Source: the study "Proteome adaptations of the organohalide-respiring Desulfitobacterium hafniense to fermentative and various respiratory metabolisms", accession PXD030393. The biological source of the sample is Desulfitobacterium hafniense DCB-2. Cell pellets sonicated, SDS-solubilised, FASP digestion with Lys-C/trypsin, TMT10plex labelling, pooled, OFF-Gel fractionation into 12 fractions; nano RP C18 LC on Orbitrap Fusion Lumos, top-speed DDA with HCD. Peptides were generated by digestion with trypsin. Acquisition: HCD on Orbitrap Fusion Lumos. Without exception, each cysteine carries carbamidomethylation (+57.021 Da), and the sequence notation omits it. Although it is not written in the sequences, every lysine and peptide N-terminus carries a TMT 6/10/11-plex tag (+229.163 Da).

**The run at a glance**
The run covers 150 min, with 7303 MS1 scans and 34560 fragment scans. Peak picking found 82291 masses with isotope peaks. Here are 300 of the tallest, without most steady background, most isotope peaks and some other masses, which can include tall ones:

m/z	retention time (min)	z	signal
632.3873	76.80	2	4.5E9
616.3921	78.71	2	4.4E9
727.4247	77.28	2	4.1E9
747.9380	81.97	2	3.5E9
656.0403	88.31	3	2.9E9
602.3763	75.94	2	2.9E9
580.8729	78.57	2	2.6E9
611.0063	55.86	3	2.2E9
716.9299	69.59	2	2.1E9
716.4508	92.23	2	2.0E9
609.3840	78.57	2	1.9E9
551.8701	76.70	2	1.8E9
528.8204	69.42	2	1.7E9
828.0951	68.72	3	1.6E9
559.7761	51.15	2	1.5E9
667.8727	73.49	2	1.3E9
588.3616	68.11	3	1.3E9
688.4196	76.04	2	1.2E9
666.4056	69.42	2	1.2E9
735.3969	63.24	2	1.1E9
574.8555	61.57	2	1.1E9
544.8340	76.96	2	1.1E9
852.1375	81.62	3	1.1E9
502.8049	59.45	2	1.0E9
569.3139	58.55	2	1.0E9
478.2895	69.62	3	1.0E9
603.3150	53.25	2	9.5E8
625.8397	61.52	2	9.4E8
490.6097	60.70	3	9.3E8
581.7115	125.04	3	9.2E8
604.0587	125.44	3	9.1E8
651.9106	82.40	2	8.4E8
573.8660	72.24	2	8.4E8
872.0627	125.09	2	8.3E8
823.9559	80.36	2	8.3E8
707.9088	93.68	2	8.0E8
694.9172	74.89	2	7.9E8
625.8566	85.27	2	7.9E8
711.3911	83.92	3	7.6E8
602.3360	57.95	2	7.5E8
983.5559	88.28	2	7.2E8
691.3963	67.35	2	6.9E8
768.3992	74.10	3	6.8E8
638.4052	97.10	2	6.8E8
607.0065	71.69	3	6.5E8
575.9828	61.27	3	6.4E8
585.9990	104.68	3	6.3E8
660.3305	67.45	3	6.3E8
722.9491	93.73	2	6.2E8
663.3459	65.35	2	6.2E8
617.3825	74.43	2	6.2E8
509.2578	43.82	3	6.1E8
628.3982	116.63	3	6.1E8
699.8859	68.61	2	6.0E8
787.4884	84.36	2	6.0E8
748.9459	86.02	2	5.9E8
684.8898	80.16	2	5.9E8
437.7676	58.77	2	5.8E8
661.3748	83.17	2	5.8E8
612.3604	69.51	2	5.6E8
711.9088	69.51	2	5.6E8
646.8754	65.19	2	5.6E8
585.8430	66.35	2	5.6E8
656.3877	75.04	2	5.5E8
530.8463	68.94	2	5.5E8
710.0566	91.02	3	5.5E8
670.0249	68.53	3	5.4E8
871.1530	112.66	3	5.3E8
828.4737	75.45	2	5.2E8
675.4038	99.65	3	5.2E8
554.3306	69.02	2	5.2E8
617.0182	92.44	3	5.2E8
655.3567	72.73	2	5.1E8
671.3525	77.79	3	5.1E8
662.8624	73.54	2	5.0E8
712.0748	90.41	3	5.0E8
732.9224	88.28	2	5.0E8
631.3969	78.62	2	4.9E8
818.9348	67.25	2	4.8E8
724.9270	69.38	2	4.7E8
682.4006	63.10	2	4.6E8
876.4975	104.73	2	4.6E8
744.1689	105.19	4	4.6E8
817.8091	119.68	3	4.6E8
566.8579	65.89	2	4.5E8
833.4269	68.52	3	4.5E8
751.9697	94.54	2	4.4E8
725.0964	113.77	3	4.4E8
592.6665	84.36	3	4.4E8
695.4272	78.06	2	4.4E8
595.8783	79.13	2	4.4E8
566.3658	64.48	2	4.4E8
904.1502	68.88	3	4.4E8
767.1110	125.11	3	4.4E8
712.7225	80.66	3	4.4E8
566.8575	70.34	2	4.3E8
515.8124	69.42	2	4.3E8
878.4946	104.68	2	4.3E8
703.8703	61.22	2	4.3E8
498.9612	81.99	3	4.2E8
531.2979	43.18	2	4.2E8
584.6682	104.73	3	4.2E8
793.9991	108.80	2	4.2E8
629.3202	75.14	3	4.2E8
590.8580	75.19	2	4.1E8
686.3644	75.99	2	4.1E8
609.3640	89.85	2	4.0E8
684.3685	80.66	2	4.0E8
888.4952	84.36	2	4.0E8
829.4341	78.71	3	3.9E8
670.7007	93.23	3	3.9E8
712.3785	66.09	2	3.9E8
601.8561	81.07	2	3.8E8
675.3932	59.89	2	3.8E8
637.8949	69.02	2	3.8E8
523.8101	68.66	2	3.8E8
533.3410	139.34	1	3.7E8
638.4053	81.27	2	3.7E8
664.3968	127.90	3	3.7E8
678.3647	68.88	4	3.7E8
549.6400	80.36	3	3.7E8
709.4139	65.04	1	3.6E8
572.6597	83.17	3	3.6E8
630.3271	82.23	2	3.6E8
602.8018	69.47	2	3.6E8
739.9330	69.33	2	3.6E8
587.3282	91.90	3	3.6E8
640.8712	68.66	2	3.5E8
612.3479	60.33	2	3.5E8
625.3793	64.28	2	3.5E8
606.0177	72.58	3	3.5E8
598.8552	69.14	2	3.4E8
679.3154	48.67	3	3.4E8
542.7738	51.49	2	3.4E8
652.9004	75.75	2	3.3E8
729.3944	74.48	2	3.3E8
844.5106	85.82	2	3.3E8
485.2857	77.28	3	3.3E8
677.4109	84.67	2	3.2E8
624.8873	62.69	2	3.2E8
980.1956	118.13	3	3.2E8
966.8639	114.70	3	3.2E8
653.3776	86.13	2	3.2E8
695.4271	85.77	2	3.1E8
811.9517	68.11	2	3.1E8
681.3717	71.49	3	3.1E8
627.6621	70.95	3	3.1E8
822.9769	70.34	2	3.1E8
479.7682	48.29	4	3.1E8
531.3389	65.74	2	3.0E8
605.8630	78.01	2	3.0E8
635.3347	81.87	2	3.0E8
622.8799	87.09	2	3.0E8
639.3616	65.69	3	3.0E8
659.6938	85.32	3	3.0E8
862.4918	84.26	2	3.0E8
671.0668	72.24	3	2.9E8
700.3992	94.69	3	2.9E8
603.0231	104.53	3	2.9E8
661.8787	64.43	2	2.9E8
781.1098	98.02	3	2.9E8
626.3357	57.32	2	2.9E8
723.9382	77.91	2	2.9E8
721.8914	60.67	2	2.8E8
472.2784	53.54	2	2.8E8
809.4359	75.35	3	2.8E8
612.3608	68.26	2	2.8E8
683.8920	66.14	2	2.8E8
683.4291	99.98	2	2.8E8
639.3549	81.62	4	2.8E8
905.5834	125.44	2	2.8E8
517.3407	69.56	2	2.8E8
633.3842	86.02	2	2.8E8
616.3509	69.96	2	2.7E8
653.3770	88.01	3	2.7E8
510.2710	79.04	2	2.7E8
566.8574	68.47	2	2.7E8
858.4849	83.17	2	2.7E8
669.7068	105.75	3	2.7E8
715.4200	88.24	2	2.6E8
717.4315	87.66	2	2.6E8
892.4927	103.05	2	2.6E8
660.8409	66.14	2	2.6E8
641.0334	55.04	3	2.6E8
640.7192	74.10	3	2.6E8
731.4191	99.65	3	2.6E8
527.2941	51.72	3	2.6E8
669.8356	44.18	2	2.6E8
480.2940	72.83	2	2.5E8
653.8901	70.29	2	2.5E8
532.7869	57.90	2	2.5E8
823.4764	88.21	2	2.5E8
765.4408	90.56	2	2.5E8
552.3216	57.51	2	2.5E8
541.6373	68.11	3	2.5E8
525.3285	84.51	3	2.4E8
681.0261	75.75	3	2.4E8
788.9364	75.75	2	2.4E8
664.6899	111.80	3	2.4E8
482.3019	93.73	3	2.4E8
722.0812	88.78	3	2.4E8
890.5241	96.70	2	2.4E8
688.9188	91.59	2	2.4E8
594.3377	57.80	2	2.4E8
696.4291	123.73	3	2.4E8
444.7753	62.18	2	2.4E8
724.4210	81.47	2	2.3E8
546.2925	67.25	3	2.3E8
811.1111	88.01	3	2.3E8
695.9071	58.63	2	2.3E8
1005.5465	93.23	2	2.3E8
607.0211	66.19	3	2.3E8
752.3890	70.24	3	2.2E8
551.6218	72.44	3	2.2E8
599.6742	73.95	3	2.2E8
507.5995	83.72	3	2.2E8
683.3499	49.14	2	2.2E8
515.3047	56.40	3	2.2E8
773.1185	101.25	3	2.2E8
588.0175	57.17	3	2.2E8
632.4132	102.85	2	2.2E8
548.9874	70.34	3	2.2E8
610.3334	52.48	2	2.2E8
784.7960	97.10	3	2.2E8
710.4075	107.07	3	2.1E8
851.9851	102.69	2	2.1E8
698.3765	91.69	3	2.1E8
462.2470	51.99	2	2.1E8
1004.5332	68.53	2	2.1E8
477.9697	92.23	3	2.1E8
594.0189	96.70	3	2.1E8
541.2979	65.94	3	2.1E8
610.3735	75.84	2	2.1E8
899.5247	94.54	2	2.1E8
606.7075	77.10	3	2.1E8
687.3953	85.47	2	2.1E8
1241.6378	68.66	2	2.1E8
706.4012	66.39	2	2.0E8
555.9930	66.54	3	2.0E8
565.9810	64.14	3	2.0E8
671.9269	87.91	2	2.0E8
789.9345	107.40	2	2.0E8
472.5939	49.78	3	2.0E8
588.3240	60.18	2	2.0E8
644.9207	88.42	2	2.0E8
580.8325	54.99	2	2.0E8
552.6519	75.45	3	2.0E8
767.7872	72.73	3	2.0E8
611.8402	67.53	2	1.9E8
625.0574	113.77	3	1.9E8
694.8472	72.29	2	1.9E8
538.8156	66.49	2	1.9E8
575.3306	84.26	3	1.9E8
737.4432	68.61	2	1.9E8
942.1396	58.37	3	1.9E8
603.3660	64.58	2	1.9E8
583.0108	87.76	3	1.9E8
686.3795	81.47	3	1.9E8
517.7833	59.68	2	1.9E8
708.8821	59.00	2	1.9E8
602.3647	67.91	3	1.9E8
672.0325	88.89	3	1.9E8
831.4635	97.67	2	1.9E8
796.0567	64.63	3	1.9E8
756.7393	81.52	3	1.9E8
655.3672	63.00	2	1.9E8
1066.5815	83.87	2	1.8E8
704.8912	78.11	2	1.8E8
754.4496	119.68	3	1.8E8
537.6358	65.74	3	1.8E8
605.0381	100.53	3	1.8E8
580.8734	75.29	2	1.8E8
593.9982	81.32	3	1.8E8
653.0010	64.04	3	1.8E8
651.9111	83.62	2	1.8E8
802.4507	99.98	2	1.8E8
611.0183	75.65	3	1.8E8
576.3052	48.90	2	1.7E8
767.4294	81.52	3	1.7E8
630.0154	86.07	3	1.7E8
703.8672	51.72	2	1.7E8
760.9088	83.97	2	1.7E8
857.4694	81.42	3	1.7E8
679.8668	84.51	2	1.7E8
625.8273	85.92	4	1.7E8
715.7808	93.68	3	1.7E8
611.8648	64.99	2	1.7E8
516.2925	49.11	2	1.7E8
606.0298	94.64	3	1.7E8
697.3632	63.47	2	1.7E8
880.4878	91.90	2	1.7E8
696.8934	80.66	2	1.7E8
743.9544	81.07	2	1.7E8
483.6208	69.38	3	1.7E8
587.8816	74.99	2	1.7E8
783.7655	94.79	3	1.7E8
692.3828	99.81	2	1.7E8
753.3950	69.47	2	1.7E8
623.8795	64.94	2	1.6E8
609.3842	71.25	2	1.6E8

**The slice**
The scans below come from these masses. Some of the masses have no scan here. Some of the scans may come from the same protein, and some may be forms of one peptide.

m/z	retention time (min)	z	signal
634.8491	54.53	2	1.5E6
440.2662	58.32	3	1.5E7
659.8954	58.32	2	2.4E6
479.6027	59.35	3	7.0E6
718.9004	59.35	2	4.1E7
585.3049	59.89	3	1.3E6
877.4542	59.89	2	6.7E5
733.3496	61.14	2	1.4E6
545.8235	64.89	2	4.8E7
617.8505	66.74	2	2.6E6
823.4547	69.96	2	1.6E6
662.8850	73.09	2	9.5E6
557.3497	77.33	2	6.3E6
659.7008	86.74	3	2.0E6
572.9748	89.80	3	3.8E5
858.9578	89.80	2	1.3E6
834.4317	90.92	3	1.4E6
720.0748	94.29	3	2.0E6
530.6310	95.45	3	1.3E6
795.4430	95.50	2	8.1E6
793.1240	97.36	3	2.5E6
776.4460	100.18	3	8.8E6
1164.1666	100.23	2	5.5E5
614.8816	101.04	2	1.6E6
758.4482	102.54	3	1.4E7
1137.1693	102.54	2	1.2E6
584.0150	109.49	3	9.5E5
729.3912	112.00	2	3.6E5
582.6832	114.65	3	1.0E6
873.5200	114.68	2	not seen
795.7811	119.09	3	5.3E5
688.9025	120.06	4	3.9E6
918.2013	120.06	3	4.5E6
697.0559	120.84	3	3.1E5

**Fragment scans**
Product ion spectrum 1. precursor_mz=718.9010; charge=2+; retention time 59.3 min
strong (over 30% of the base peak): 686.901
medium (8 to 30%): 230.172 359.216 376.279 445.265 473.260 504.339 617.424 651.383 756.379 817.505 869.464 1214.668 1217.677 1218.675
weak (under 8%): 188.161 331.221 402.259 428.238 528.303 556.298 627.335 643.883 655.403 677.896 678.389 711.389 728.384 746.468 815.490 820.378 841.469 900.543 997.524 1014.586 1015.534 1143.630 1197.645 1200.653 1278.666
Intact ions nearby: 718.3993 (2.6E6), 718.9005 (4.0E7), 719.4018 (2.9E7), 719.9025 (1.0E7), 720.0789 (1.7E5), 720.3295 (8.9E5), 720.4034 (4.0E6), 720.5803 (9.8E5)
Explained peaks: 230.172 (whole tag) | 331.221 (a1) | 359.216 (b1) | 376.279 (y1) | 445.265 (a2) | 473.260 (b2) | 504.339 (y2) | 556.298 (b3-CH4SO) | 617.424 (y3) | 627.335 (b4-CH4SO) | 686.901 (prec-CH4SO++) | 746.468 (y4) | 756.379 (b5-CH4SO) | 817.505 (y5) | 820.378 (b5) | 869.464 (b6-CH4SO) | 900.543 (y6-CH4SO) | 997.524 (b7-CH4SO) | 1014.586 (y7-CH4SO)
Leading candidate: ENM[+15.9949]AEIQK
Reliability: 0.99
Source protein: Ferredoxin (Dhaf_2795, B8FXA0)

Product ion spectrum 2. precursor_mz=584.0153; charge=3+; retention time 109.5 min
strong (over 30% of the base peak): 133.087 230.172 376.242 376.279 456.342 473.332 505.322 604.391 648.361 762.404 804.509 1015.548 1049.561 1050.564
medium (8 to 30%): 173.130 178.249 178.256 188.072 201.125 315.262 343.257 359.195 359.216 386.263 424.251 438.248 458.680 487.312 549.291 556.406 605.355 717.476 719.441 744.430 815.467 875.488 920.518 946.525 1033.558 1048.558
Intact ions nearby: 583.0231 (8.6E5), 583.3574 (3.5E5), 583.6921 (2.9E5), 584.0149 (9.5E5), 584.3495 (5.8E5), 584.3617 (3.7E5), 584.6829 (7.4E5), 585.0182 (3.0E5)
Explained peaks: 173.130 (internal SI-CO) | 201.125 (internal SI) | 230.172 (whole tag) | 359.216 (b1) | 376.279 (y1) | 487.312 (y2-H2O) | 505.322 (y2) | 549.291 (b2) | 604.391 (y3) | 648.361 (b3) | 717.476 (y4) | 762.404 (b4) | 804.509 (y5) | 875.488 (b5) | 946.525 (b6) | 1015.548 (b7-H2O) | 1033.558 (b7)
Leading candidate: EW[+3.9949]VNLASIVEK
Reliability: 0.90
Source protein: Endolytic murein transglycosylase (mltG, B8FQB6)

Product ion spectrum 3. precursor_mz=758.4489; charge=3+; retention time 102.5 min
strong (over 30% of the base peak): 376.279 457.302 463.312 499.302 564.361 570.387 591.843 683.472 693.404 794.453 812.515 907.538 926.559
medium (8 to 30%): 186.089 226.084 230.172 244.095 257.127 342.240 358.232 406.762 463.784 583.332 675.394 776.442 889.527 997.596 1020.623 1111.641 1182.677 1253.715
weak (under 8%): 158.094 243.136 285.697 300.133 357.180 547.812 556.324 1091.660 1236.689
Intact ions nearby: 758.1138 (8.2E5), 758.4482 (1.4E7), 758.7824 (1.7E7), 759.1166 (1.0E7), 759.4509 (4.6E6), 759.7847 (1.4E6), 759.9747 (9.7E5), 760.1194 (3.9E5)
Explained peaks: 158.094 (internal NA-CO) | 186.089 (internal NA) | 226.084 (internal EN-H2O) | 230.172 (whole tag) | 243.136 (internal LE) | 244.095 (internal EN) | 257.127 (internal ANA) | 300.133 (internal NAN) | 357.180 (internal LEN) | 358.232 (b1) | 376.279 (y1) | 457.302 (b2) | 463.312 (y2) | 564.361 (y3) | 570.387 (b3) | 675.394 (y4-H2O) | 683.472 (b4) | 693.404 (y4) | 776.442 (y5-H2O) | 794.453 (y5) | 812.515 (b5) | 889.527 (y6-H2O) | 907.538 (y6) | 926.559 (b6) | 997.596 (b7) | 1020.623 (y7) | 1091.660 (y8) | 1111.641 (b8) | 1182.677 (b9) | 1236.689 (b10-NH3) | 1253.715 (b10)
Leading candidate: QVLLENANAALLTETSK
Reliability: 0.99
Source protein: Ferredoxin (Dhaf_2795, B8FXA0)

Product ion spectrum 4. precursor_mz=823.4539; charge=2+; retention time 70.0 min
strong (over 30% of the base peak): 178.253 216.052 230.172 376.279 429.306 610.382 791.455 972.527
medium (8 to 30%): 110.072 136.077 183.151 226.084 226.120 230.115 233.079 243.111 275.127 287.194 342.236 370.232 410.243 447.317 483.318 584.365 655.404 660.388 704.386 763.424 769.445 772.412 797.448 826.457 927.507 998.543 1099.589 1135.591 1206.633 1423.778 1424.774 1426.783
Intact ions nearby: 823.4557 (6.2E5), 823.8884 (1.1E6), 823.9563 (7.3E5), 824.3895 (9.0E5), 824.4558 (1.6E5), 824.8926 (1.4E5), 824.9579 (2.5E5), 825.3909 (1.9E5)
Explained peaks: 136.077 (immonium Y) | 230.172 (whole tag) | 287.194 (b1) | 370.232 (b2-CH4SO) | 376.279 (y1) | 429.306 (y2-H2O) | 447.317 (y2) | 483.318 (b3-CH4SO) | 584.365 (b4-CH4SO) | 610.382 (y3) | 655.404 (b5-CH4SO) | 791.455 (prec-CH4SO++) | 826.457 (y5) | 927.507 (y6) | 972.527 (b8-CH4SO) | 998.543 (y7) | 1099.589 (y8) | 1135.591 (b9-CH4SO) | 1206.633 (b10-CH4SO)
Leading candidate: GM[+15.9949]ITATTDYAK
Reliability: 0.99
Source protein: Nucleotide sugar dehydrogenase (Dhaf_4504, B8FWK7)

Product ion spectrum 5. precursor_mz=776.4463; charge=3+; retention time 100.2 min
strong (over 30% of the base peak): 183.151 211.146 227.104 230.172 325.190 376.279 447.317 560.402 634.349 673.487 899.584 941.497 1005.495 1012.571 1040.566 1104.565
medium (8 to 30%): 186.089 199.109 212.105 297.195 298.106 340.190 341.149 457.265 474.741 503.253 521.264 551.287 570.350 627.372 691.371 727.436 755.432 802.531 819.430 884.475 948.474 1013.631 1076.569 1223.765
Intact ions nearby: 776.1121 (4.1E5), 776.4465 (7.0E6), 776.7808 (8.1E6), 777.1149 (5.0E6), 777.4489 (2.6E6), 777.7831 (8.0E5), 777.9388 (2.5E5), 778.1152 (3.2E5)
Explained peaks: 183.151 (internal PL-CO) | 186.089 (internal GQ) | 199.109 (internal PE-CO) | 211.146 (internal PL) | 212.105 (internal NP) | 227.104 (internal PE) | 230.172 (whole tag) | 325.190 (internal PLN) | 340.190 (internal PEI) | 341.149 (internal NPE) | 376.279 (y1) | 447.317 (y2) | 457.265 (b3-CH4SO) | 503.253 (b3-H2O) | 521.264 (b3) | 551.287 (internal PLNPE) | 560.402 (y3) | 570.350 (b4-CH4SO) | 627.372 (b5-CH4SO) | 634.349 (b4) | 673.487 (y4) | 691.371 (b5) | 755.432 (b6-CH4SO) | 802.531 (y5) | 819.430 (b6) | 884.475 (b7-CH4SO) | 899.584 (y6) | 941.497 (b8-CH4SO) | 948.474 (b7) | 1005.495 (b8) | 1013.631 (y7) | 1040.566 (b9-CH4SO) | 1076.569 (a9) | 1104.565 (b9) | 1223.765 (y9)
Leading candidate: M[+15.9949]GSLGQEGVPLNPEIIAK
Reliability: 0.99
Source protein: Radical SAM domain protein (Dhaf_4919, B8G0H7)

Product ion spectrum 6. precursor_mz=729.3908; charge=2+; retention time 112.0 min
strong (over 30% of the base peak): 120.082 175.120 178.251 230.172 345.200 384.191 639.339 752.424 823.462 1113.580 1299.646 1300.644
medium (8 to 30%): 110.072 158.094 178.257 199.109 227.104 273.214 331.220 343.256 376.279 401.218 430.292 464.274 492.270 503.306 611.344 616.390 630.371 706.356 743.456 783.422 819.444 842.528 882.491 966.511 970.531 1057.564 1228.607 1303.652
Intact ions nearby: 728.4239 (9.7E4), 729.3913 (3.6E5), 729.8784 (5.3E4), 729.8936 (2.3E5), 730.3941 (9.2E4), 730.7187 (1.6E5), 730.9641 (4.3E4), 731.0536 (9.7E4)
Explained peaks: 120.082 (immonium F) | 158.094 (y1-NH3) | 175.120 (y1) | 199.109 (internal PE-CO) | 227.104 (internal PE) | 230.172 (whole tag) | 345.200 (b1) | 384.191 (y3-NH3) | 401.218 (y3) | 464.274 (a2) | 492.270 (b2) | 611.344 (a3) | 639.339 (b3) | 706.356 (y6) | 752.424 (b4) | 819.444 (y7) | 823.462 (b5) | 966.511 (y8) | 970.531 (b6) | 1057.564 (b7) | 1113.580 (y9)
Leading candidate: DFFLAFSPER
Reliability: 0.99
Source protein: Nucleotide sugar dehydrogenase (Dhaf_4504, B8FWK7)

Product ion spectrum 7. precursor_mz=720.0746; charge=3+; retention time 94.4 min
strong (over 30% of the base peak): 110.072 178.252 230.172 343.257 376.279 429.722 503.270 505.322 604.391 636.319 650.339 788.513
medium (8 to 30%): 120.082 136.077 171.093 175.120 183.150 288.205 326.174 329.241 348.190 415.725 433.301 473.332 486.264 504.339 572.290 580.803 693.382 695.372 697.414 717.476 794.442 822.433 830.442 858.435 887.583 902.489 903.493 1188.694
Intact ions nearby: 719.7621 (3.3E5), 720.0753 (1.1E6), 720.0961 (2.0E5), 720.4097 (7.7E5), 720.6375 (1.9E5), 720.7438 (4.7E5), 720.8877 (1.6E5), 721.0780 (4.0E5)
Explained peaks: 110.072 (immonium H) | 120.082 (immonium F) | 230.172 (whole tag) | 376.279 (y1) | 429.722 (b6++) | 486.264 (b7++) | 503.270 (b3) | 505.322 (y2) | 572.290 (b9++) | 604.391 (y3) | 636.319 (b10++) | 650.339 (b4) | 717.476 (y4) | 788.513 (y5) | 830.442 (a6) | 858.435 (b6) | 887.583 (y6)
Leading candidate: SADFAHLGDQVALVEK
Reliability: 0.99
Source protein: Ribulose-phosphate 3-epimerase (rpe, B8FS70)

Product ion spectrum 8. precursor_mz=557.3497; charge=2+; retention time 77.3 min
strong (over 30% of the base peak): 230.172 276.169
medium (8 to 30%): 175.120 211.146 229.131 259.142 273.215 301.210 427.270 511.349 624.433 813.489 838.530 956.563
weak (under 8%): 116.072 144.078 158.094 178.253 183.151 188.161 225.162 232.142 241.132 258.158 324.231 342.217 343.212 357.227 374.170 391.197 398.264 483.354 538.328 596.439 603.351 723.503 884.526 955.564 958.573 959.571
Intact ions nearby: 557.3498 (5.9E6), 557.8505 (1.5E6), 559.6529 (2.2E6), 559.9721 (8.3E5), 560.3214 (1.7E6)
Explained peaks: 158.094 (y1-NH3) | 175.120 (y1) | 183.151 (internal PL-CO) | 211.146 (internal PL) | 230.172 (whole tag) | 258.158 (y2-H2O) | 259.142 (y2-NH3) | 273.215 (a1) | 276.169 (y2) | 301.210 (b1) | 324.231 (internal PLI) | 374.170 (y3-NH3) | 391.197 (y3) | 398.264 (b2) | 483.354 (a3) | 511.349 (b3) | 538.328 (internal PLIVD) | 596.439 (a4) | 603.351 (y5) | 624.433 (b4) | 723.503 (b5) | 813.489 (y7) | 838.530 (b6)
Leading candidate: APLIVDTR
Reliability: 0.99
Source protein: Nucleotide sugar dehydrogenase (Dhaf_4504, B8FWK7)

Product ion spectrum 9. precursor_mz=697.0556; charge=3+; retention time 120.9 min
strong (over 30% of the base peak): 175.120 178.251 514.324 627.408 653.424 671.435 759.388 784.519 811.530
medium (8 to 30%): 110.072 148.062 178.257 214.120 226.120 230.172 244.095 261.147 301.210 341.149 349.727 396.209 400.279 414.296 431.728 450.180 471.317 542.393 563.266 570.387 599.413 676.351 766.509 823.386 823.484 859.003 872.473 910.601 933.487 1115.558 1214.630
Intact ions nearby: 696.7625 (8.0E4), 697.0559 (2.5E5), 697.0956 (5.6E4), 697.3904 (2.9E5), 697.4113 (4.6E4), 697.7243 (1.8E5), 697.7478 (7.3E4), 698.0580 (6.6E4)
Explained peaks: 175.120 (y1) | 230.172 (whole tag) | 301.210 (b1) | 400.279 (b2) | 450.180 (y3) | 514.324 (b3) | 563.266 (y4) | 599.413 (a4) | 627.408 (b4) | 676.351 (y5) | 759.388 (y6-CH4SO) | 811.530 (b6) | 823.386 (y6) | 872.473 (y7-CH4SO) | 910.601 (b7) | 1115.558 (y9-CH4SO) | 1214.630 (y10-CH4SO)
Leading candidate: AVNIALVNELM[+15.9949]LLCDR
Reliability: 0.99
Source protein: Nucleotide sugar dehydrogenase (Dhaf_4504, B8FWK7)

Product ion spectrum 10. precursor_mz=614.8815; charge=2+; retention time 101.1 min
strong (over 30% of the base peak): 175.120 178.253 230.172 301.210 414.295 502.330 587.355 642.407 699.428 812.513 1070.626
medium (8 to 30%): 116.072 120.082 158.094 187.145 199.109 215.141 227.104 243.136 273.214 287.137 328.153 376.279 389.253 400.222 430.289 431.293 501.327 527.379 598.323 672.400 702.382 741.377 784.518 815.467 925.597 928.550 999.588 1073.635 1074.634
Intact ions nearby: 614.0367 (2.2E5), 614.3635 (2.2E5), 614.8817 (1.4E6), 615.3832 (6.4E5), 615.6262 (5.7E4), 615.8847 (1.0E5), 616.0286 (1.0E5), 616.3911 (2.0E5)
Explained peaks: 158.094 (y1-NH3) | 175.120 (y1) | 215.141 (internal LE-CO) | 230.172 (whole tag) | 243.136 (internal LE) | 273.214 (a1) | 287.137 (y2-NH3) | 301.210 (b1) | 400.222 (y3-NH3) | 414.295 (b2) | 527.379 (b3) | 587.355 (y5) | 642.407 (b4) | 699.428 (b5) | 702.382 (y6) | 784.518 (a6) | 812.513 (b6) | 815.467 (y7) | 925.597 (b7) | 928.550 (y8)
Leading candidate: ALIDGILER
Reliability: 0.99
Source protein: Ferredoxin (Dhaf_2795, B8FXA0)

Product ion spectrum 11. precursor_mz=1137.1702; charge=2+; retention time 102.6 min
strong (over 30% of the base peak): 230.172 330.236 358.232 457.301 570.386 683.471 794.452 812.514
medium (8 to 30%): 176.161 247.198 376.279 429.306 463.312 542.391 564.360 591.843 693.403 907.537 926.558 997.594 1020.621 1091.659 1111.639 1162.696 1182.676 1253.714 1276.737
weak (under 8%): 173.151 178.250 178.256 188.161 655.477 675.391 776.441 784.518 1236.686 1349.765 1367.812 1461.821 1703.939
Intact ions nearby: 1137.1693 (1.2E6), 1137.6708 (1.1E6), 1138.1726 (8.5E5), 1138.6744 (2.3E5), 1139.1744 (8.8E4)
The same neutral mass as scan 3, in a different charge state and at about the same time. The peaks in common include that scan's y1, y2, y3, y4, y5, y6, y7 and y8.
Explained peaks: 230.172 (whole tag) | 330.236 (a1) | 358.232 (b1) | 376.279 (y1) | 429.306 (a2) | 457.301 (b2) | 463.312 (y2) | 542.391 (a3) | 564.360 (y3) | 570.386 (b3) | 655.477 (a4) | 675.391 (y4-H2O) | 683.471 (b4) | 693.403 (y4) | 776.441 (y5-H2O) | 784.518 (a5) | 794.452 (y5) | 812.514 (b5) | 907.537 (y6) | 926.558 (b6) | 997.594 (b7) | 1020.621 (y7) | 1091.659 (y8) | 1111.639 (b8) | 1162.696 (y9) | 1182.676 (b9) | 1236.686 (b10-NH3) | 1253.714 (b10) | 1276.737 (y10) | 1349.765 (b11-NH3) | 1461.821 (y12) | 1703.939 (y14)
Leading candidate: QVLLENANAALLTETSK
Reliability: 0.99
Source protein: Ferredoxin (Dhaf_2795, B8FXA0)

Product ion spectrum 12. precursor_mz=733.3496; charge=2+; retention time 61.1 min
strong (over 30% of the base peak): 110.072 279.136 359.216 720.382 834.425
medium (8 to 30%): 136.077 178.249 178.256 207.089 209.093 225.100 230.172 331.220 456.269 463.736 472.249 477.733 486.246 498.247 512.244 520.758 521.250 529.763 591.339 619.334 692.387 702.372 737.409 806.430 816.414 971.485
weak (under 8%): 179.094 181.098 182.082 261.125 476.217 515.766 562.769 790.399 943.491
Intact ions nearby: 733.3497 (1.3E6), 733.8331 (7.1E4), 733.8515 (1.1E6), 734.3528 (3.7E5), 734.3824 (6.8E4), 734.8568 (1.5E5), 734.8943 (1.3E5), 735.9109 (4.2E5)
Explained peaks: 110.072 (immonium H) | 136.077 (immonium Y) | 182.082 (y1) | 207.089 (internal HS-H2O) | 225.100 (internal HS) | 230.172 (whole tag) | 261.125 (y2-H2O) | 279.136 (y2) | 331.220 (a1) | 359.216 (b1) | 456.269 (b2) | 476.217 (internal PYTN) | 477.733 (b6-NH3++) | 486.246 (b6++) | 520.758 (b7-H2O++) | 521.250 (b7-NH3++) | 529.763 (b7++) | 591.339 (a3) | 619.334 (b3) | 692.387 (a4) | 702.372 (b4-H2O) | 720.382 (b4) | 806.430 (a5) | 816.414 (b5-H2O) | 834.425 (b5) | 943.491 (a6) | 971.485 (b6)
Leading candidate: EPYTNHSEPY
Reliability: 0.99
Source protein: SMC domain protein (Dhaf_0103, B8FY67)

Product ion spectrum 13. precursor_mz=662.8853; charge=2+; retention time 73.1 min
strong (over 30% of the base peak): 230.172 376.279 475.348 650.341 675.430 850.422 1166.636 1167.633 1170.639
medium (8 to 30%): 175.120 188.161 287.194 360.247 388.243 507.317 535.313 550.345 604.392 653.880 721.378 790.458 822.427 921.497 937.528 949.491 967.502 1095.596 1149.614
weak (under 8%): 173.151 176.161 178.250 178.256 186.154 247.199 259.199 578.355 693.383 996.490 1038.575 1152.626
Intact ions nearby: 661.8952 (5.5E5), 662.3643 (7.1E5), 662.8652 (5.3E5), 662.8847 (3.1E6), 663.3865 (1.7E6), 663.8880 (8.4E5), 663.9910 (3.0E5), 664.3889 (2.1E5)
Explained peaks: nothing assigned
Leading candidate: no reliable match

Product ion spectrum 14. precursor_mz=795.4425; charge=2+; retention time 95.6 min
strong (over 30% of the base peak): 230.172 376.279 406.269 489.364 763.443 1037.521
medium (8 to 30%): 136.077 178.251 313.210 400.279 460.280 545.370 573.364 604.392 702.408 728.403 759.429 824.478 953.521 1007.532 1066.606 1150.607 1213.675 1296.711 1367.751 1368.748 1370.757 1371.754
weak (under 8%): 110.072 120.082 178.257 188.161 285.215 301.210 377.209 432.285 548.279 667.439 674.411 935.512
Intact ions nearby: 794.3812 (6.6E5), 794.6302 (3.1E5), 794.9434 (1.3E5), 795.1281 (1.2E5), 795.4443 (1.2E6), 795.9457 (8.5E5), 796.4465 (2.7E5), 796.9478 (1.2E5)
Explained peaks: 120.082 (immonium F) | 136.077 (immonium Y) | 230.172 (whole tag) | 376.279 (y1) | 377.209 (b1) | 460.280 (b2-CH4SO) | 489.364 (y2) | 573.364 (b3-CH4SO) | 604.392 (y3) | 702.408 (b4-CH4SO) | 759.429 (b5-CH4SO) | 763.443 (prec-CH4SO++) | 824.478 (y5) | 935.512 (y6-H2O) | 953.521 (y6) | 1037.521 (b7-CH4SO) | 1066.606 (y7) | 1150.607 (b8-CH4SO) | 1213.675 (y8)
Leading candidate: M[+15.9949]FLEGYDLK
Reliability: 0.99
Source protein: Radical SAM domain protein (Dhaf_4919, B8G0H7)

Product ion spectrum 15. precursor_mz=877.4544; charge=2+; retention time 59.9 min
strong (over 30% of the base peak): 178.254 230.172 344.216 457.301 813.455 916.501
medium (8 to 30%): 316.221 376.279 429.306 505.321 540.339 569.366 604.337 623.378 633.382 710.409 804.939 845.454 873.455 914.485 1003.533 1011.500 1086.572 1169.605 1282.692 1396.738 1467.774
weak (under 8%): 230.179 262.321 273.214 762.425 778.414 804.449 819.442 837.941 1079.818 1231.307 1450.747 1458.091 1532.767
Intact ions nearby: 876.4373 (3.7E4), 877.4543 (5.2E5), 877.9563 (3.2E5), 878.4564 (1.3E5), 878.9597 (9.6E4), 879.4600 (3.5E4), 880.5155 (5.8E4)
Explained peaks: 230.172 (whole tag) | 316.221 (a1) | 344.216 (b1) | 376.279 (y1) | 429.306 (a2) | 457.301 (b2) | 505.321 (y2) | 540.339 (b3-CH4SO) | 604.337 (b3) | 633.382 (y3) | 762.425 (y4) | 819.442 (y5) | 845.454 (prec-CH4SO++) | 916.501 (y6) | 1003.533 (y7) | 1086.572 (y8-CH4SO)
Leading candidate: NLM[+15.9949]M[+15.9949]SPGEQEK
Reliability: 0.99
Source protein: Stage 0 sporulation protein A homolog (Dhaf_4626, B8FXM6)

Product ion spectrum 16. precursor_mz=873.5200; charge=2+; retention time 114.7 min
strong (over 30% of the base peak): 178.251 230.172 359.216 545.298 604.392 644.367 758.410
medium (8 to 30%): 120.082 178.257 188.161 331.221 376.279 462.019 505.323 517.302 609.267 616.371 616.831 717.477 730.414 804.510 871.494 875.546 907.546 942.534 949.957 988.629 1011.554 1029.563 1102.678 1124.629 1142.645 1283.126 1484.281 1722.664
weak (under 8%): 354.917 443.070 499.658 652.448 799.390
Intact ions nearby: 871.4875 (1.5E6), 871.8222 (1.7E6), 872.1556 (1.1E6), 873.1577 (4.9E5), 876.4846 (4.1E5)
Relative to scan 2, this peptide measures about 4.00 Da lighter. The peaks in common include scan 2's b1, y1, y2, y3, y4 and y5. Moved by the same mass: that scan's b2 to 545.298, b3 to 644.367, b4 to 758.410, b5 to 871.494, b6 to 942.534.
Explained peaks: 230.172 (whole tag) | 331.221 (a1) | 359.216 (b1) | 376.279 (y1) | 505.323 (y2) | 517.302 (a2) | 545.298 (b2) | 604.392 (y3) | 616.371 (a3) | 644.367 (b3) | 717.477 (y4) | 730.414 (a4) | 758.410 (b4) | 804.510 (y5) | 871.494 (b5) | 875.546 (y6) | 942.534 (b6) | 988.629 (y7) | 1011.554 (b7-H2O) | 1029.563 (b7) | 1102.678 (y8) | 1142.645 (b8)
Leading candidate: EWVNLASIVEK
Reliability: 0.99
Source protein: Endolytic murein transglycosylase (mltG, B8FQB6)

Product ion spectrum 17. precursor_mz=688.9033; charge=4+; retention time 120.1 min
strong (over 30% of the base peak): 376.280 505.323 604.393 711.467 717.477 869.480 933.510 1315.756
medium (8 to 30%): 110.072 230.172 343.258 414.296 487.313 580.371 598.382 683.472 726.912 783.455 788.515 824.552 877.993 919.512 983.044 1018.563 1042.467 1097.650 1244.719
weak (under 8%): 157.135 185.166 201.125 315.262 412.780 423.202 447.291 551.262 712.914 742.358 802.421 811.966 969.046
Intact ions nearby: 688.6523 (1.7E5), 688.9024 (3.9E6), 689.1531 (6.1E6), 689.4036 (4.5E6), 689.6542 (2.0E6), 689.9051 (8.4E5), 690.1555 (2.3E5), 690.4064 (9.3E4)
Compared with scan 7, the neutral mass is about 594.38 Da heavier. The peaks in common include scan 7's y1, y2, y3, y4 and y5. Moved by the same mass, divided by the ion's charge: that scan's b3 to 1097.650 (b9 here), b4 to 1244.719 (b10 here), b6++ to 726.912 (b12++ here), b7++ to 783.455 (b13++ here), b9++ to 869.480 (b15++ here).
Explained peaks: 110.072 (immonium H) | 201.125 (internal SI) | 230.172 (whole tag) | 315.262 (a1) | 343.258 (b1) | 376.280 (y1) | 414.296 (b2) | 423.202 (internal HLGD) | 487.313 (y2-H2O) | 505.323 (y2) | 580.371 (b4-H2O) | 598.382 (b4) | 604.393 (y3) | 683.472 (a5) | 711.467 (b5) | 717.477 (y4) | 726.912 (b12++) | 783.455 (b13++) | 788.515 (y5) | 811.966 (b14++) | 824.552 (b6) | 869.480 (b15++) | 933.510 (b16++) | 983.044 (b17++) | 1018.563 (b18++) | 1097.650 (b9) | 1244.719 (b10) | 1315.756 (b11)
Leading candidate: IAPSILSADFAHLGDQVALVEK
Reliability: 0.99
Source protein: Ribulose-phosphate 3-epimerase (rpe, B8FS70)

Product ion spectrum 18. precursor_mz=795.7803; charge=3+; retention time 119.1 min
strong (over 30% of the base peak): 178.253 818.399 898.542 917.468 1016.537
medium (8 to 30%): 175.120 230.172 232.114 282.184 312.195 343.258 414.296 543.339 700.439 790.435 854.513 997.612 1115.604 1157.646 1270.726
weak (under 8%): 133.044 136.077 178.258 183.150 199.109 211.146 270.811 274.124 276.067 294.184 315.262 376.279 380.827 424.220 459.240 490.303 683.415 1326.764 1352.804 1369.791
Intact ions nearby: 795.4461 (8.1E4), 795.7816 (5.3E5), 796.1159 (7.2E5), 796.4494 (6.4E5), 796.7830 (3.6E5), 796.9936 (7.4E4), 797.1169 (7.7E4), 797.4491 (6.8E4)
Explained peaks: 133.044 (immonium C(cam)) | 175.120 (y1) | 183.150 (internal PL-CO) | 199.109 (internal PT) | 211.146 (internal PL) | 230.172 (whole tag) | 274.124 (internal IC) | 276.067 (internal CD) | 294.184 (internal TPL-H2O) | 312.195 (internal TPL) | 315.262 (a1) | 343.258 (b1) | 414.296 (b2) | 490.303 (y4) | 543.339 (b3) | 683.415 (y6-NH3) | 700.439 (y6) | 818.399 (b5) | 898.542 (y8) | 917.468 (b6) | 997.612 (y9) | 1016.537 (b7) | 1115.604 (b8) | 1157.646 (y10) | 1270.726 (y11) | 1369.791 (y12)
Leading candidate: LAECDVVVICVPTPLTITR
Reliability: 0.99
Source protein: Nucleotide sugar dehydrogenase (Dhaf_4504, B8FWK7)

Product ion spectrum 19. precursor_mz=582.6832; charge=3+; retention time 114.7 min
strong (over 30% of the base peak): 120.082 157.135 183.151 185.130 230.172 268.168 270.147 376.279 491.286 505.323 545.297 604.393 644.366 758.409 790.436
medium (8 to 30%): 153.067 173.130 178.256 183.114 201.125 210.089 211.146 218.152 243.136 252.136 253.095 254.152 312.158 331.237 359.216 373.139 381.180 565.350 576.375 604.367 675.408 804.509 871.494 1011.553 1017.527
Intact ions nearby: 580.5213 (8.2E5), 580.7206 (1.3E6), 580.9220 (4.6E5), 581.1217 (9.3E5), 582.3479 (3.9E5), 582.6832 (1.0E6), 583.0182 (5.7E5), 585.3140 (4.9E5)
Same neutral mass as scan 16, at another charge and at about the same time. Shared peaks include scan 16's b2, b3, b4, b5, y1, y2, y3 and y5.
Explained peaks: 230.172 (whole tag) | 359.216 (b1) | 376.279 (y1) | 505.323 (y2) | 545.297 (b2) | 604.393 (y3) | 644.366 (b3) | 758.409 (b4) | 804.509 (y5) | 871.494 (b5) | 1011.553 (b7-H2O)
Leading candidate: EWVNLASIVEK
Reliability: 0.99
Source protein: Endolytic murein transglycosylase (mltG, B8FQB6)

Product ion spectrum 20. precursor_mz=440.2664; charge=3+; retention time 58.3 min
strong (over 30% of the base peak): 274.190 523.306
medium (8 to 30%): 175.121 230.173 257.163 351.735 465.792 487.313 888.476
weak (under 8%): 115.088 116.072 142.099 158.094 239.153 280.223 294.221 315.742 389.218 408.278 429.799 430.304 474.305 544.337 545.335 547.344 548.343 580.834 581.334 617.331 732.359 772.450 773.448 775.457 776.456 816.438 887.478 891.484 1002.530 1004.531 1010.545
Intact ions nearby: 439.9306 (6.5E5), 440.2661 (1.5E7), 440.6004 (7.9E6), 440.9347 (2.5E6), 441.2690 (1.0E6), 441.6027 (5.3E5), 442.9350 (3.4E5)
Explained peaks: 158.094 (y1-NH3) | 175.121 (y1) | 230.173 (whole tag) | 257.163 (y2-NH3) | 274.190 (y2) | 294.221 (b1++) | 351.735 (b2++) | 389.218 (y3) | 408.278 (b3++) | 465.792 (b4++) | 523.306 (b5++) | 617.331 (y5) | 732.359 (y6)
Leading candidate: KDIDDVR
Reliability: 0.99
Source protein: Nucleotide sugar dehydrogenase (Dhaf_4504, B8FWK7)

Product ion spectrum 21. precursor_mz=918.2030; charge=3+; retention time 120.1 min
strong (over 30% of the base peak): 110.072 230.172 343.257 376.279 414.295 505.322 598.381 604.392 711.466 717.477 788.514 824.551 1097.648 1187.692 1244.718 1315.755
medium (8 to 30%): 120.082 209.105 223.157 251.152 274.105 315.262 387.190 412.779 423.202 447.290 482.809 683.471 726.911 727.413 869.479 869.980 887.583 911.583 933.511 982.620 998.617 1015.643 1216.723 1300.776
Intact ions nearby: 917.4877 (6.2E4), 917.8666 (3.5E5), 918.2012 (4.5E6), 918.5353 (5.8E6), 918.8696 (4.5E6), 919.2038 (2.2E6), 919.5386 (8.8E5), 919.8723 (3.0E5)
The same neutral mass as scan 17, in a different charge state and at about the same time. The peaks in common include that scan's b12++, b15++, b16++, y1, y2, y3, y4 and y5.
Explained peaks: 110.072 (immonium H) | 120.082 (immonium F) | 209.105 (internal AH) | 223.157 (internal HL-CO) | 230.172 (whole tag) | 251.152 (internal HL) | 274.105 (internal SAD) | 315.262 (a1) | 343.257 (b1) | 376.279 (y1) | 387.190 (internal LSAD) | 414.295 (b2) | 423.202 (internal HLGD) | 505.322 (y2) | 598.381 (b4) | 604.392 (y3) | 683.471 (a5) | 711.466 (b5) | 717.477 (y4) | 726.911 (b12++) | 727.413 (b12++ iso1) | 788.514 (y5) | 824.551 (b6) | 869.479 (b15++) | 869.980 (b15++ iso1) | 887.583 (y6) | 911.583 (b7) | 933.511 (b16++) | 982.620 (b8) | 998.617 (y7-NH3) | 1015.643 (y7) | 1097.648 (b9) | 1187.692 (y9) | 1216.723 (a10) | 1244.718 (b10) | 1300.776 (y10) | 1315.755 (b11)
Leading candidate: IAPSILSADFAHLGDQVALVEK
Reliability: 0.99
Source protein: Ribulose-phosphate 3-epimerase (rpe, B8FS70)

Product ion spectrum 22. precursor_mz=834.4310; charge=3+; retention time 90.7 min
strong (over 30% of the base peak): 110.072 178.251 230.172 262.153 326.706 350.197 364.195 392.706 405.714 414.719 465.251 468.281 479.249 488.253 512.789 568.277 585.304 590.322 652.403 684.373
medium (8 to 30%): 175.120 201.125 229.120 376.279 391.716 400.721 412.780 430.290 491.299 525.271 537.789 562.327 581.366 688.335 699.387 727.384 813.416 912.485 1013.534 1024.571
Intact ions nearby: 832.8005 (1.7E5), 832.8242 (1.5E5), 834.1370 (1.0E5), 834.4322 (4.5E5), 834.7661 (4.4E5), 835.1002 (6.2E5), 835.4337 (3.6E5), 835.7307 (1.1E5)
Explained peaks: 110.072 (immonium H) | 175.120 (y1) | 201.125 (internal TV) | 229.120 (internal VE) | 230.172 (whole tag) | 262.153 (y2) | 364.195 (b4++) | 405.714 (b5-H2O++) | 414.719 (b5++) | 430.290 (b2) | 479.249 (b6-H2O++) | 488.253 (y4) | 537.789 (b7++) | 562.327 (a3) | 568.277 (y5-NH3) | 585.304 (y5) | 590.322 (b3) | 684.373 (y6) | 688.335 (b10++) | 699.387 (a4) | 727.384 (b4) | 813.416 (y7) | 912.485 (y8) | 1013.534 (y9)
Leading candidate: LSCHTFVEGDLTVEVPPESR
Reliability: 0.99
Source protein: Ferredoxin (Dhaf_2795, B8FXA0)

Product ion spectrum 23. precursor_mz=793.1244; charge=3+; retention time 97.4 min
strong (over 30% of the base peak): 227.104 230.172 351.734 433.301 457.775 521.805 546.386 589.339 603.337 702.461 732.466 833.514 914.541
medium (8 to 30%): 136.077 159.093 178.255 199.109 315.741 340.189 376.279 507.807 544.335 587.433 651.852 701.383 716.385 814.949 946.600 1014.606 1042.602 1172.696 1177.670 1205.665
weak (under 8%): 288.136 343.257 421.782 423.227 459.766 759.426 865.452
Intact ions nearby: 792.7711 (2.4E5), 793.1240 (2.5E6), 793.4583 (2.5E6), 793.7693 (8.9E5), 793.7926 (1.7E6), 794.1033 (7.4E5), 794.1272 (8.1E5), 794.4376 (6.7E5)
Explained peaks: 136.077 (immonium Y) | 159.093 (immonium W) | 199.109 (internal PE-CO) | 227.104 (internal PE) | 230.172 (whole tag) | 288.136 (internal TW) | 340.189 (internal PEI) | 351.734 (b2++) | 376.279 (y1) | 433.301 (y2) | 457.775 (b4++) | 521.805 (b5++) | 546.386 (y3) | 587.433 (b1) | 603.337 (b6++) | 702.461 (b2) | 716.385 (b8++) | 732.466 (y4) | 833.514 (y5) | 914.541 (b4) | 946.600 (y6) | 1014.606 (a5) | 1042.602 (b5) | 1172.696 (y8) | 1177.670 (a6) | 1205.665 (b6)
Leading candidate: KDPDQYPEITWLGK
Reliability: 0.99
Source protein: SMC domain protein (Dhaf_0103, B8FY67)

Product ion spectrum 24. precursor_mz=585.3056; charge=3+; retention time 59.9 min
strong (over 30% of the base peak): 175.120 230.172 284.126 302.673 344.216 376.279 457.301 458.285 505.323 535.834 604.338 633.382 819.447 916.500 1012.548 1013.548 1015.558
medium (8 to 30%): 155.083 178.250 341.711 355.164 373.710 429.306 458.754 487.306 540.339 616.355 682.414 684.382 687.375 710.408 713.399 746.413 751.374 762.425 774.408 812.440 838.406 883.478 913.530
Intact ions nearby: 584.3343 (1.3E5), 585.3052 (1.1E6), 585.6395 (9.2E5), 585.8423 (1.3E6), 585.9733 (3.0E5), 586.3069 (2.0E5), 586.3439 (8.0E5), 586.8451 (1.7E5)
The same neutral mass as scan 15, at another charge and at about the same time. The peaks in common include that scan's b2, b3, y1, y2, y3, y4, y5 and y6.
Explained peaks: 155.083 (internal PG) | 230.172 (whole tag) | 284.126 (internal PGE) | 344.216 (b1) | 376.279 (y1) | 429.306 (a2) | 457.301 (b2) | 458.754 (y6++) | 505.323 (y2) | 540.339 (b3-CH4SO) | 604.338 (b3) | 616.355 (y3-NH3) | 633.382 (y3) | 687.375 (b4-CH4SO) | 751.374 (b4) | 762.425 (y4) | 774.408 (b5-CH4SO) | 819.447 (y5) | 838.406 (b5) | 916.500 (y6)
Leading candidate: NLM[+15.9949]M[+15.9949]SPGEQEK
Reliability: 0.99
Source protein: Stage 0 sporulation protein A homolog (Dhaf_4626, B8FXM6)

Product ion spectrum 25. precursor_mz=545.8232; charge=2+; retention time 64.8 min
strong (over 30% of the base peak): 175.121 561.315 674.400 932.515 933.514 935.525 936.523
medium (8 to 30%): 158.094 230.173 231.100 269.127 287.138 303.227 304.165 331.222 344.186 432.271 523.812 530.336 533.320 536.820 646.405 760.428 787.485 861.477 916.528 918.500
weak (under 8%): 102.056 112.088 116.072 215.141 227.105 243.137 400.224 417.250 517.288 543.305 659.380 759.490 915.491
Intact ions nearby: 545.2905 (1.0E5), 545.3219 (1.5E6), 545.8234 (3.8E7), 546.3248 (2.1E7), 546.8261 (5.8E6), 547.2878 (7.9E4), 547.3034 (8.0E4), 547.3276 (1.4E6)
Explained peaks: 102.056 (immonium E) | 112.088 (immonium R-NH3) | 158.094 (y1-NH3) | 175.121 (y1) | 215.141 (internal EL-CO) | 230.173 (whole tag) | 231.100 (internal TE) | 243.137 (internal EL) | 287.138 (y2-NH3) | 303.227 (a1) | 304.165 (y2) | 331.222 (b1) | 344.186 (internal TEL) | 400.224 (y3-NH3) | 417.250 (y3) | 432.271 (b2) | 530.336 (y4) | 533.320 (a3) | 536.820 (prec-H2O++) | 543.305 (b3-H2O) | 561.315 (b3) | 646.405 (a4) | 659.380 (y5) | 674.400 (b4) | 759.490 (a5) | 760.428 (y6) | 787.485 (b5) | 916.528 (b6)
Leading candidate: TTELIER
Reliability: 0.99
Source protein: C_GCAxxG_C_C family protein (Dhaf_1199, B8G142)

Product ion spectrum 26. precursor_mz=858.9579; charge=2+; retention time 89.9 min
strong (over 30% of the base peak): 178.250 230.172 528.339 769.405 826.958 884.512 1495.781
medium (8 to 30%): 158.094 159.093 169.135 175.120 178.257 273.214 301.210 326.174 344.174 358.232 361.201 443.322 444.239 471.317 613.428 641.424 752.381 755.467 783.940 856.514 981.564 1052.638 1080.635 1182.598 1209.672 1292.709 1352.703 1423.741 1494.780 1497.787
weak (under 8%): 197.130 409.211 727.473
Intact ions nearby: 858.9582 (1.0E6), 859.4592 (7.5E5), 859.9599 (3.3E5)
Explained peaks: 158.094 (y1-NH3) | 159.093 (immonium W) | 175.120 (y1) | 230.172 (whole tag) | 273.214 (a1) | 301.210 (b1) | 326.174 (internal EPV) | 344.174 (y2-NH3) | 358.232 (b2) | 361.201 (y2) | 443.322 (a3) | 444.239 (y3-CH4SO) | 471.317 (b3) | 528.339 (b4) | 613.428 (a5) | 641.424 (b5) | 727.473 (a6) | 755.467 (b6) | 769.405 (y6-CH4SO) | 826.958 (prec-CH4SO++) | 856.514 (a7) | 884.512 (b7) | 981.564 (b8) | 1052.638 (a9) | 1080.635 (b9) | 1182.598 (y10-CH4SO) | 1209.672 (b10) | 1292.709 (b11-CH4SO) | 1352.703 (y12-CH4SO)
Leading candidate: AGLGLNEPVEM[+15.9949]WR
Reliability: 0.99
Source protein: AMMECR1 domain protein (Dhaf_2680, B8FW94)

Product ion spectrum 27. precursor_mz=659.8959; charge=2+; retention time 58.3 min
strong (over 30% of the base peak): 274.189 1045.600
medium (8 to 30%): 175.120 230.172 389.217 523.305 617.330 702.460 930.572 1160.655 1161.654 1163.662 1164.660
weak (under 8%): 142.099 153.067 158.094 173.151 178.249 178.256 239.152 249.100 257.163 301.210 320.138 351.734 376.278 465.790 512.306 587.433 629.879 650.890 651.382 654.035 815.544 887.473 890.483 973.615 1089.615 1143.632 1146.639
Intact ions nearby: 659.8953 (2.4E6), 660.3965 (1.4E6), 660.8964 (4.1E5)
Same neutral mass as scan 20, in a different charge state and at about the same time. The peaks in common include that scan's b4++, b5++, y1, y2, y3 and y5.
Explained peaks: 158.094 (y1-NH3) | 175.120 (y1) | 230.172 (whole tag) | 257.163 (y2-NH3) | 274.189 (y2) | 389.217 (y3) | 465.790 (b4++) | 523.305 (b5++) | 587.433 (b1) | 617.330 (y5) | 650.890 (prec-H2O++) | 651.382 (prec-NH3++) | 702.460 (b2) | 815.544 (b3) | 930.572 (b4) | 1045.600 (b5)
Leading candidate: KDIDDVR
Reliability: 0.99
Source protein: Nucleotide sugar dehydrogenase (Dhaf_4504, B8FWK7)

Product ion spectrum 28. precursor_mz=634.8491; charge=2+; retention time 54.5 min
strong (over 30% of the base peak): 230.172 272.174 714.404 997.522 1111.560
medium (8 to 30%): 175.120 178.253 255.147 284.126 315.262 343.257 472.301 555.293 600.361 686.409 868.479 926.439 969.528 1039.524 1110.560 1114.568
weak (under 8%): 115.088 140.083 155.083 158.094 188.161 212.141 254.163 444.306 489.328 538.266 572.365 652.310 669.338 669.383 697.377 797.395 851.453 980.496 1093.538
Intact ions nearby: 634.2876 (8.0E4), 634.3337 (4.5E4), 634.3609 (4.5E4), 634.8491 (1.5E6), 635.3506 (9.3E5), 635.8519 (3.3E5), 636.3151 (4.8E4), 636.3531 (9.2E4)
Explained peaks: 155.083 (internal PG) | 158.094 (y1-NH3) | 175.120 (y1) | 230.172 (whole tag) | 254.163 (y2-H2O) | 255.147 (y2-NH3) | 272.174 (y2) | 284.126 (internal PGE) | 315.262 (a1) | 343.257 (b1) | 444.306 (a2) | 472.301 (b2) | 538.266 (y5-NH3) | 555.293 (y5) | 572.365 (a3) | 600.361 (b3) | 652.310 (y6-NH3) | 669.338 (y6) | 686.409 (a4) | 697.377 (b4-NH3) | 714.404 (b4) | 797.395 (y7) | 851.453 (b6-NH3) | 868.479 (b6) | 926.439 (y8) | 969.528 (a7) | 980.496 (b7-NH3) | 997.522 (b7)
Leading candidate: IEQNPGEPR
Reliability: 0.99
Source protein: Stage 0 sporulation protein A homolog (Dhaf_4626, B8FXM6)

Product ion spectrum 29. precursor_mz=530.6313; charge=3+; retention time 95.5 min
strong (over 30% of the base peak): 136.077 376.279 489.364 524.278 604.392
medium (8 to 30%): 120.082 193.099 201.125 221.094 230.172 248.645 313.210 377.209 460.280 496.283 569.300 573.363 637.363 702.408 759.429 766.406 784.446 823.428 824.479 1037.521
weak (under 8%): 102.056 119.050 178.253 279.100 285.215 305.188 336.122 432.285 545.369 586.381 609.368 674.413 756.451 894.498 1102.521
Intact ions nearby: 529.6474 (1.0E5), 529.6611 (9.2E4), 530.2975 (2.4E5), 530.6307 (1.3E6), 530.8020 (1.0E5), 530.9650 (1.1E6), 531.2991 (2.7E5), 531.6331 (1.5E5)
The same neutral mass as scan 14, at another charge and at about the same time. Shared peaks include scan 14's b1, y1, y2, y3 and y5.
Explained peaks: 102.056 (immonium E) | 120.082 (immonium F) | 136.077 (immonium Y) | 193.099 (internal GY-CO) | 221.094 (internal GY) | 230.172 (whole tag) | 279.100 (internal YD) | 336.122 (internal GYD) | 376.279 (y1) | 377.209 (b1) | 460.280 (b2-CH4SO) | 489.364 (y2) | 496.283 (a2) | 524.278 (b2) | 573.363 (b3-CH4SO) | 586.381 (y3-H2O) | 604.392 (y3) | 609.368 (a3) | 637.363 (b3) | 702.408 (b4-CH4SO) | 759.429 (b5-CH4SO) | 766.406 (b4) | 823.428 (b5) | 824.479 (y5) | 1037.521 (b7-CH4SO)
Leading candidate: M[+15.9949]FLEGYDLK
Reliability: 0.99
Source protein: Radical SAM domain protein (Dhaf_4919, B8G0H7)

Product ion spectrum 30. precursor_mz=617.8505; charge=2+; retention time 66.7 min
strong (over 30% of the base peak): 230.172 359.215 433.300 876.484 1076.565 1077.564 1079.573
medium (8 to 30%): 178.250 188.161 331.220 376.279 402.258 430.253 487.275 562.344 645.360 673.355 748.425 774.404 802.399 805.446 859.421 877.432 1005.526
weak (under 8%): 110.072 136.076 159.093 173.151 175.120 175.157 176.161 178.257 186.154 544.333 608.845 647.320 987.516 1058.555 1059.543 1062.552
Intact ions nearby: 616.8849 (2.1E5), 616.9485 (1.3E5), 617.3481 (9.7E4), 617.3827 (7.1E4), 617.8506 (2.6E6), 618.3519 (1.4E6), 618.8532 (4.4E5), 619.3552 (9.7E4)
Explained peaks: 159.093 (immonium W) | 230.172 (whole tag) | 331.220 (a1) | 359.215 (b1) | 376.279 (y1) | 402.258 (a2) | 430.253 (b2) | 433.300 (y2) | 487.275 (b3) | 544.333 (y3-H2O) | 562.344 (y3) | 608.845 (prec-H2O++) | 645.360 (a4) | 673.355 (b4) | 748.425 (y4) | 774.404 (a5) | 802.399 (b5) | 805.446 (y5) | 859.421 (b6) | 876.484 (y6)
Leading candidate: EAGWEGK
Reliability: 0.99
Source protein: AMMECR1 domain protein (Dhaf_2680, B8FW94)

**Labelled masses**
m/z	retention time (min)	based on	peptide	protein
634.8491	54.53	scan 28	IEQNPGEPR	Stage 0 sporulation protein A homolog (B8FXM6)
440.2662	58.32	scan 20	KDIDDVR	Nucleotide sugar dehydrogenase (B8FWK7)
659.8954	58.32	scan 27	KDIDDVR	Nucleotide sugar dehydrogenase (B8FWK7)
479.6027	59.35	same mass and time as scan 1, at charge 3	ENM[+15.9949]AEIQK	Ferredoxin (B8FXA0)
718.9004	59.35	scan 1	ENM[+15.9949]AEIQK	Ferredoxin (B8FXA0)
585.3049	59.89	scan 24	NLM[+15.9949]M[+15.9949]SPGEQEK	Stage 0 sporulation protein A homolog (B8FXM6)
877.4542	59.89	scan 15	NLM[+15.9949]M[+15.9949]SPGEQEK	Stage 0 sporulation protein A homolog (B8FXM6)
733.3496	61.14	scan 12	EPYTNHSEPY	SMC domain protein (B8FY67)
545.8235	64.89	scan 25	TTELIER	C_GCAxxG_C_C family protein (B8G142)
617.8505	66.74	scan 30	EAGWEGK	AMMECR1 domain protein (B8FW94)
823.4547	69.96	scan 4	GM[+15.9949]ITATTDYAK	Nucleotide sugar dehydrogenase (B8FWK7)
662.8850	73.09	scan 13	unknown	-
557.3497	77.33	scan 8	APLIVDTR	Nucleotide sugar dehydrogenase (B8FWK7)
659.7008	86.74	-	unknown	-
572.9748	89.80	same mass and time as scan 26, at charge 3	AGLGLNEPVEM[+15.9949]WR	AMMECR1 domain protein (B8FW94)
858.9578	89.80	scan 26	AGLGLNEPVEM[+15.9949]WR	AMMECR1 domain protein (B8FW94)
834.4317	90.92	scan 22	LSCHTFVEGDLTVEVPPESR	Ferredoxin (B8FXA0)
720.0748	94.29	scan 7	SADFAHLGDQVALVEK	rpe
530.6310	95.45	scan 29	M[+15.9949]FLEGYDLK	Radical SAM domain protein (B8G0H7)
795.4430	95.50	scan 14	M[+15.9949]FLEGYDLK	Radical SAM domain protein (B8G0H7)
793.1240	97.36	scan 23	KDPDQYPEITWLGK	SMC domain protein (B8FY67)
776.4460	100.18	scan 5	M[+15.9949]GSLGQEGVPLNPEIIAK	Radical SAM domain protein (B8G0H7)
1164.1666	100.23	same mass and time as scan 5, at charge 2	M[+15.9949]GSLGQEGVPLNPEIIAK	Radical SAM domain protein (B8G0H7)
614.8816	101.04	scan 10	ALIDGILER	Ferredoxin (B8FXA0)
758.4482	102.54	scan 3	QVLLENANAALLTETSK	Ferredoxin (B8FXA0)
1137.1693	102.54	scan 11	QVLLENANAALLTETSK	Ferredoxin (B8FXA0)
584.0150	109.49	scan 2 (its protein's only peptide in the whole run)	EW[+3.9949]VNLASIVEK	mltG (rests on one peptide)
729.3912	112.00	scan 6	DFFLAFSPER	Nucleotide sugar dehydrogenase (B8FWK7)
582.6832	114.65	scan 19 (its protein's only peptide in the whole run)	EWVNLASIVEK	mltG (rests on one peptide)
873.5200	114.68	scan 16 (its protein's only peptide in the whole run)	EWVNLASIVEK	mltG (rests on one peptide)
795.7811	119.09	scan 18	LAECDVVVICVPTPLTITR	Nucleotide sugar dehydrogenase (B8FWK7)
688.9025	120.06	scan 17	IAPSILSADFAHLGDQVALVEK	rpe
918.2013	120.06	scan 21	IAPSILSADFAHLGDQVALVEK	rpe
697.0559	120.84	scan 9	AVNIALVNELM[+15.9949]LLCDR	Nucleotide sugar dehydrogenase (B8FWK7)

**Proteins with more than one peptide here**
- Scans 1, 3, 10, 11 and 22: 4 peptides of Ferredoxin (Dhaf_2795, B8FXA0). These scans cover residues 75-94, 99-115, 261-268 and 276-284 of its 638 residues.
- Scans 4, 6, 8, 9, 18, 20 and 27: 6 peptides of Nucleotide sugar dehydrogenase (Dhaf_4504, B8FWK7). These scans cover residues 87-116, 169-178, 238-253, 350-356 and 428-435 of its 451 residues.
- Scans 5, 14 and 29: 2 peptides of Radical SAM domain protein (Dhaf_4919, B8G0H7). These scans cover residues 1-9 and 397-414 of its 476 residues.
- Scans 7, 17 and 21: 2 peptides of Ribulose-phosphate 3-epimerase (rpe, B8FS70). These scans cover residues 4-25 of its 224 residues.
- Scans 12 and 23: 2 peptides of SMC domain protein (Dhaf_0103, B8FY67). These scans cover residues 124-133 and 171-184 of its 395 residues.
- Scans 15, 24 and 28: 2 peptides of Stage 0 sporulation protein A homolog (Dhaf_4626, B8FXM6). These scans cover residues 125-135 and 209-217 of its 232 residues.
- Scans 26 and 30: 2 peptides of AMMECR1 domain protein (Dhaf_2680, B8FW94). These scans cover residues 124-130 and 400-412 of its 420 residues.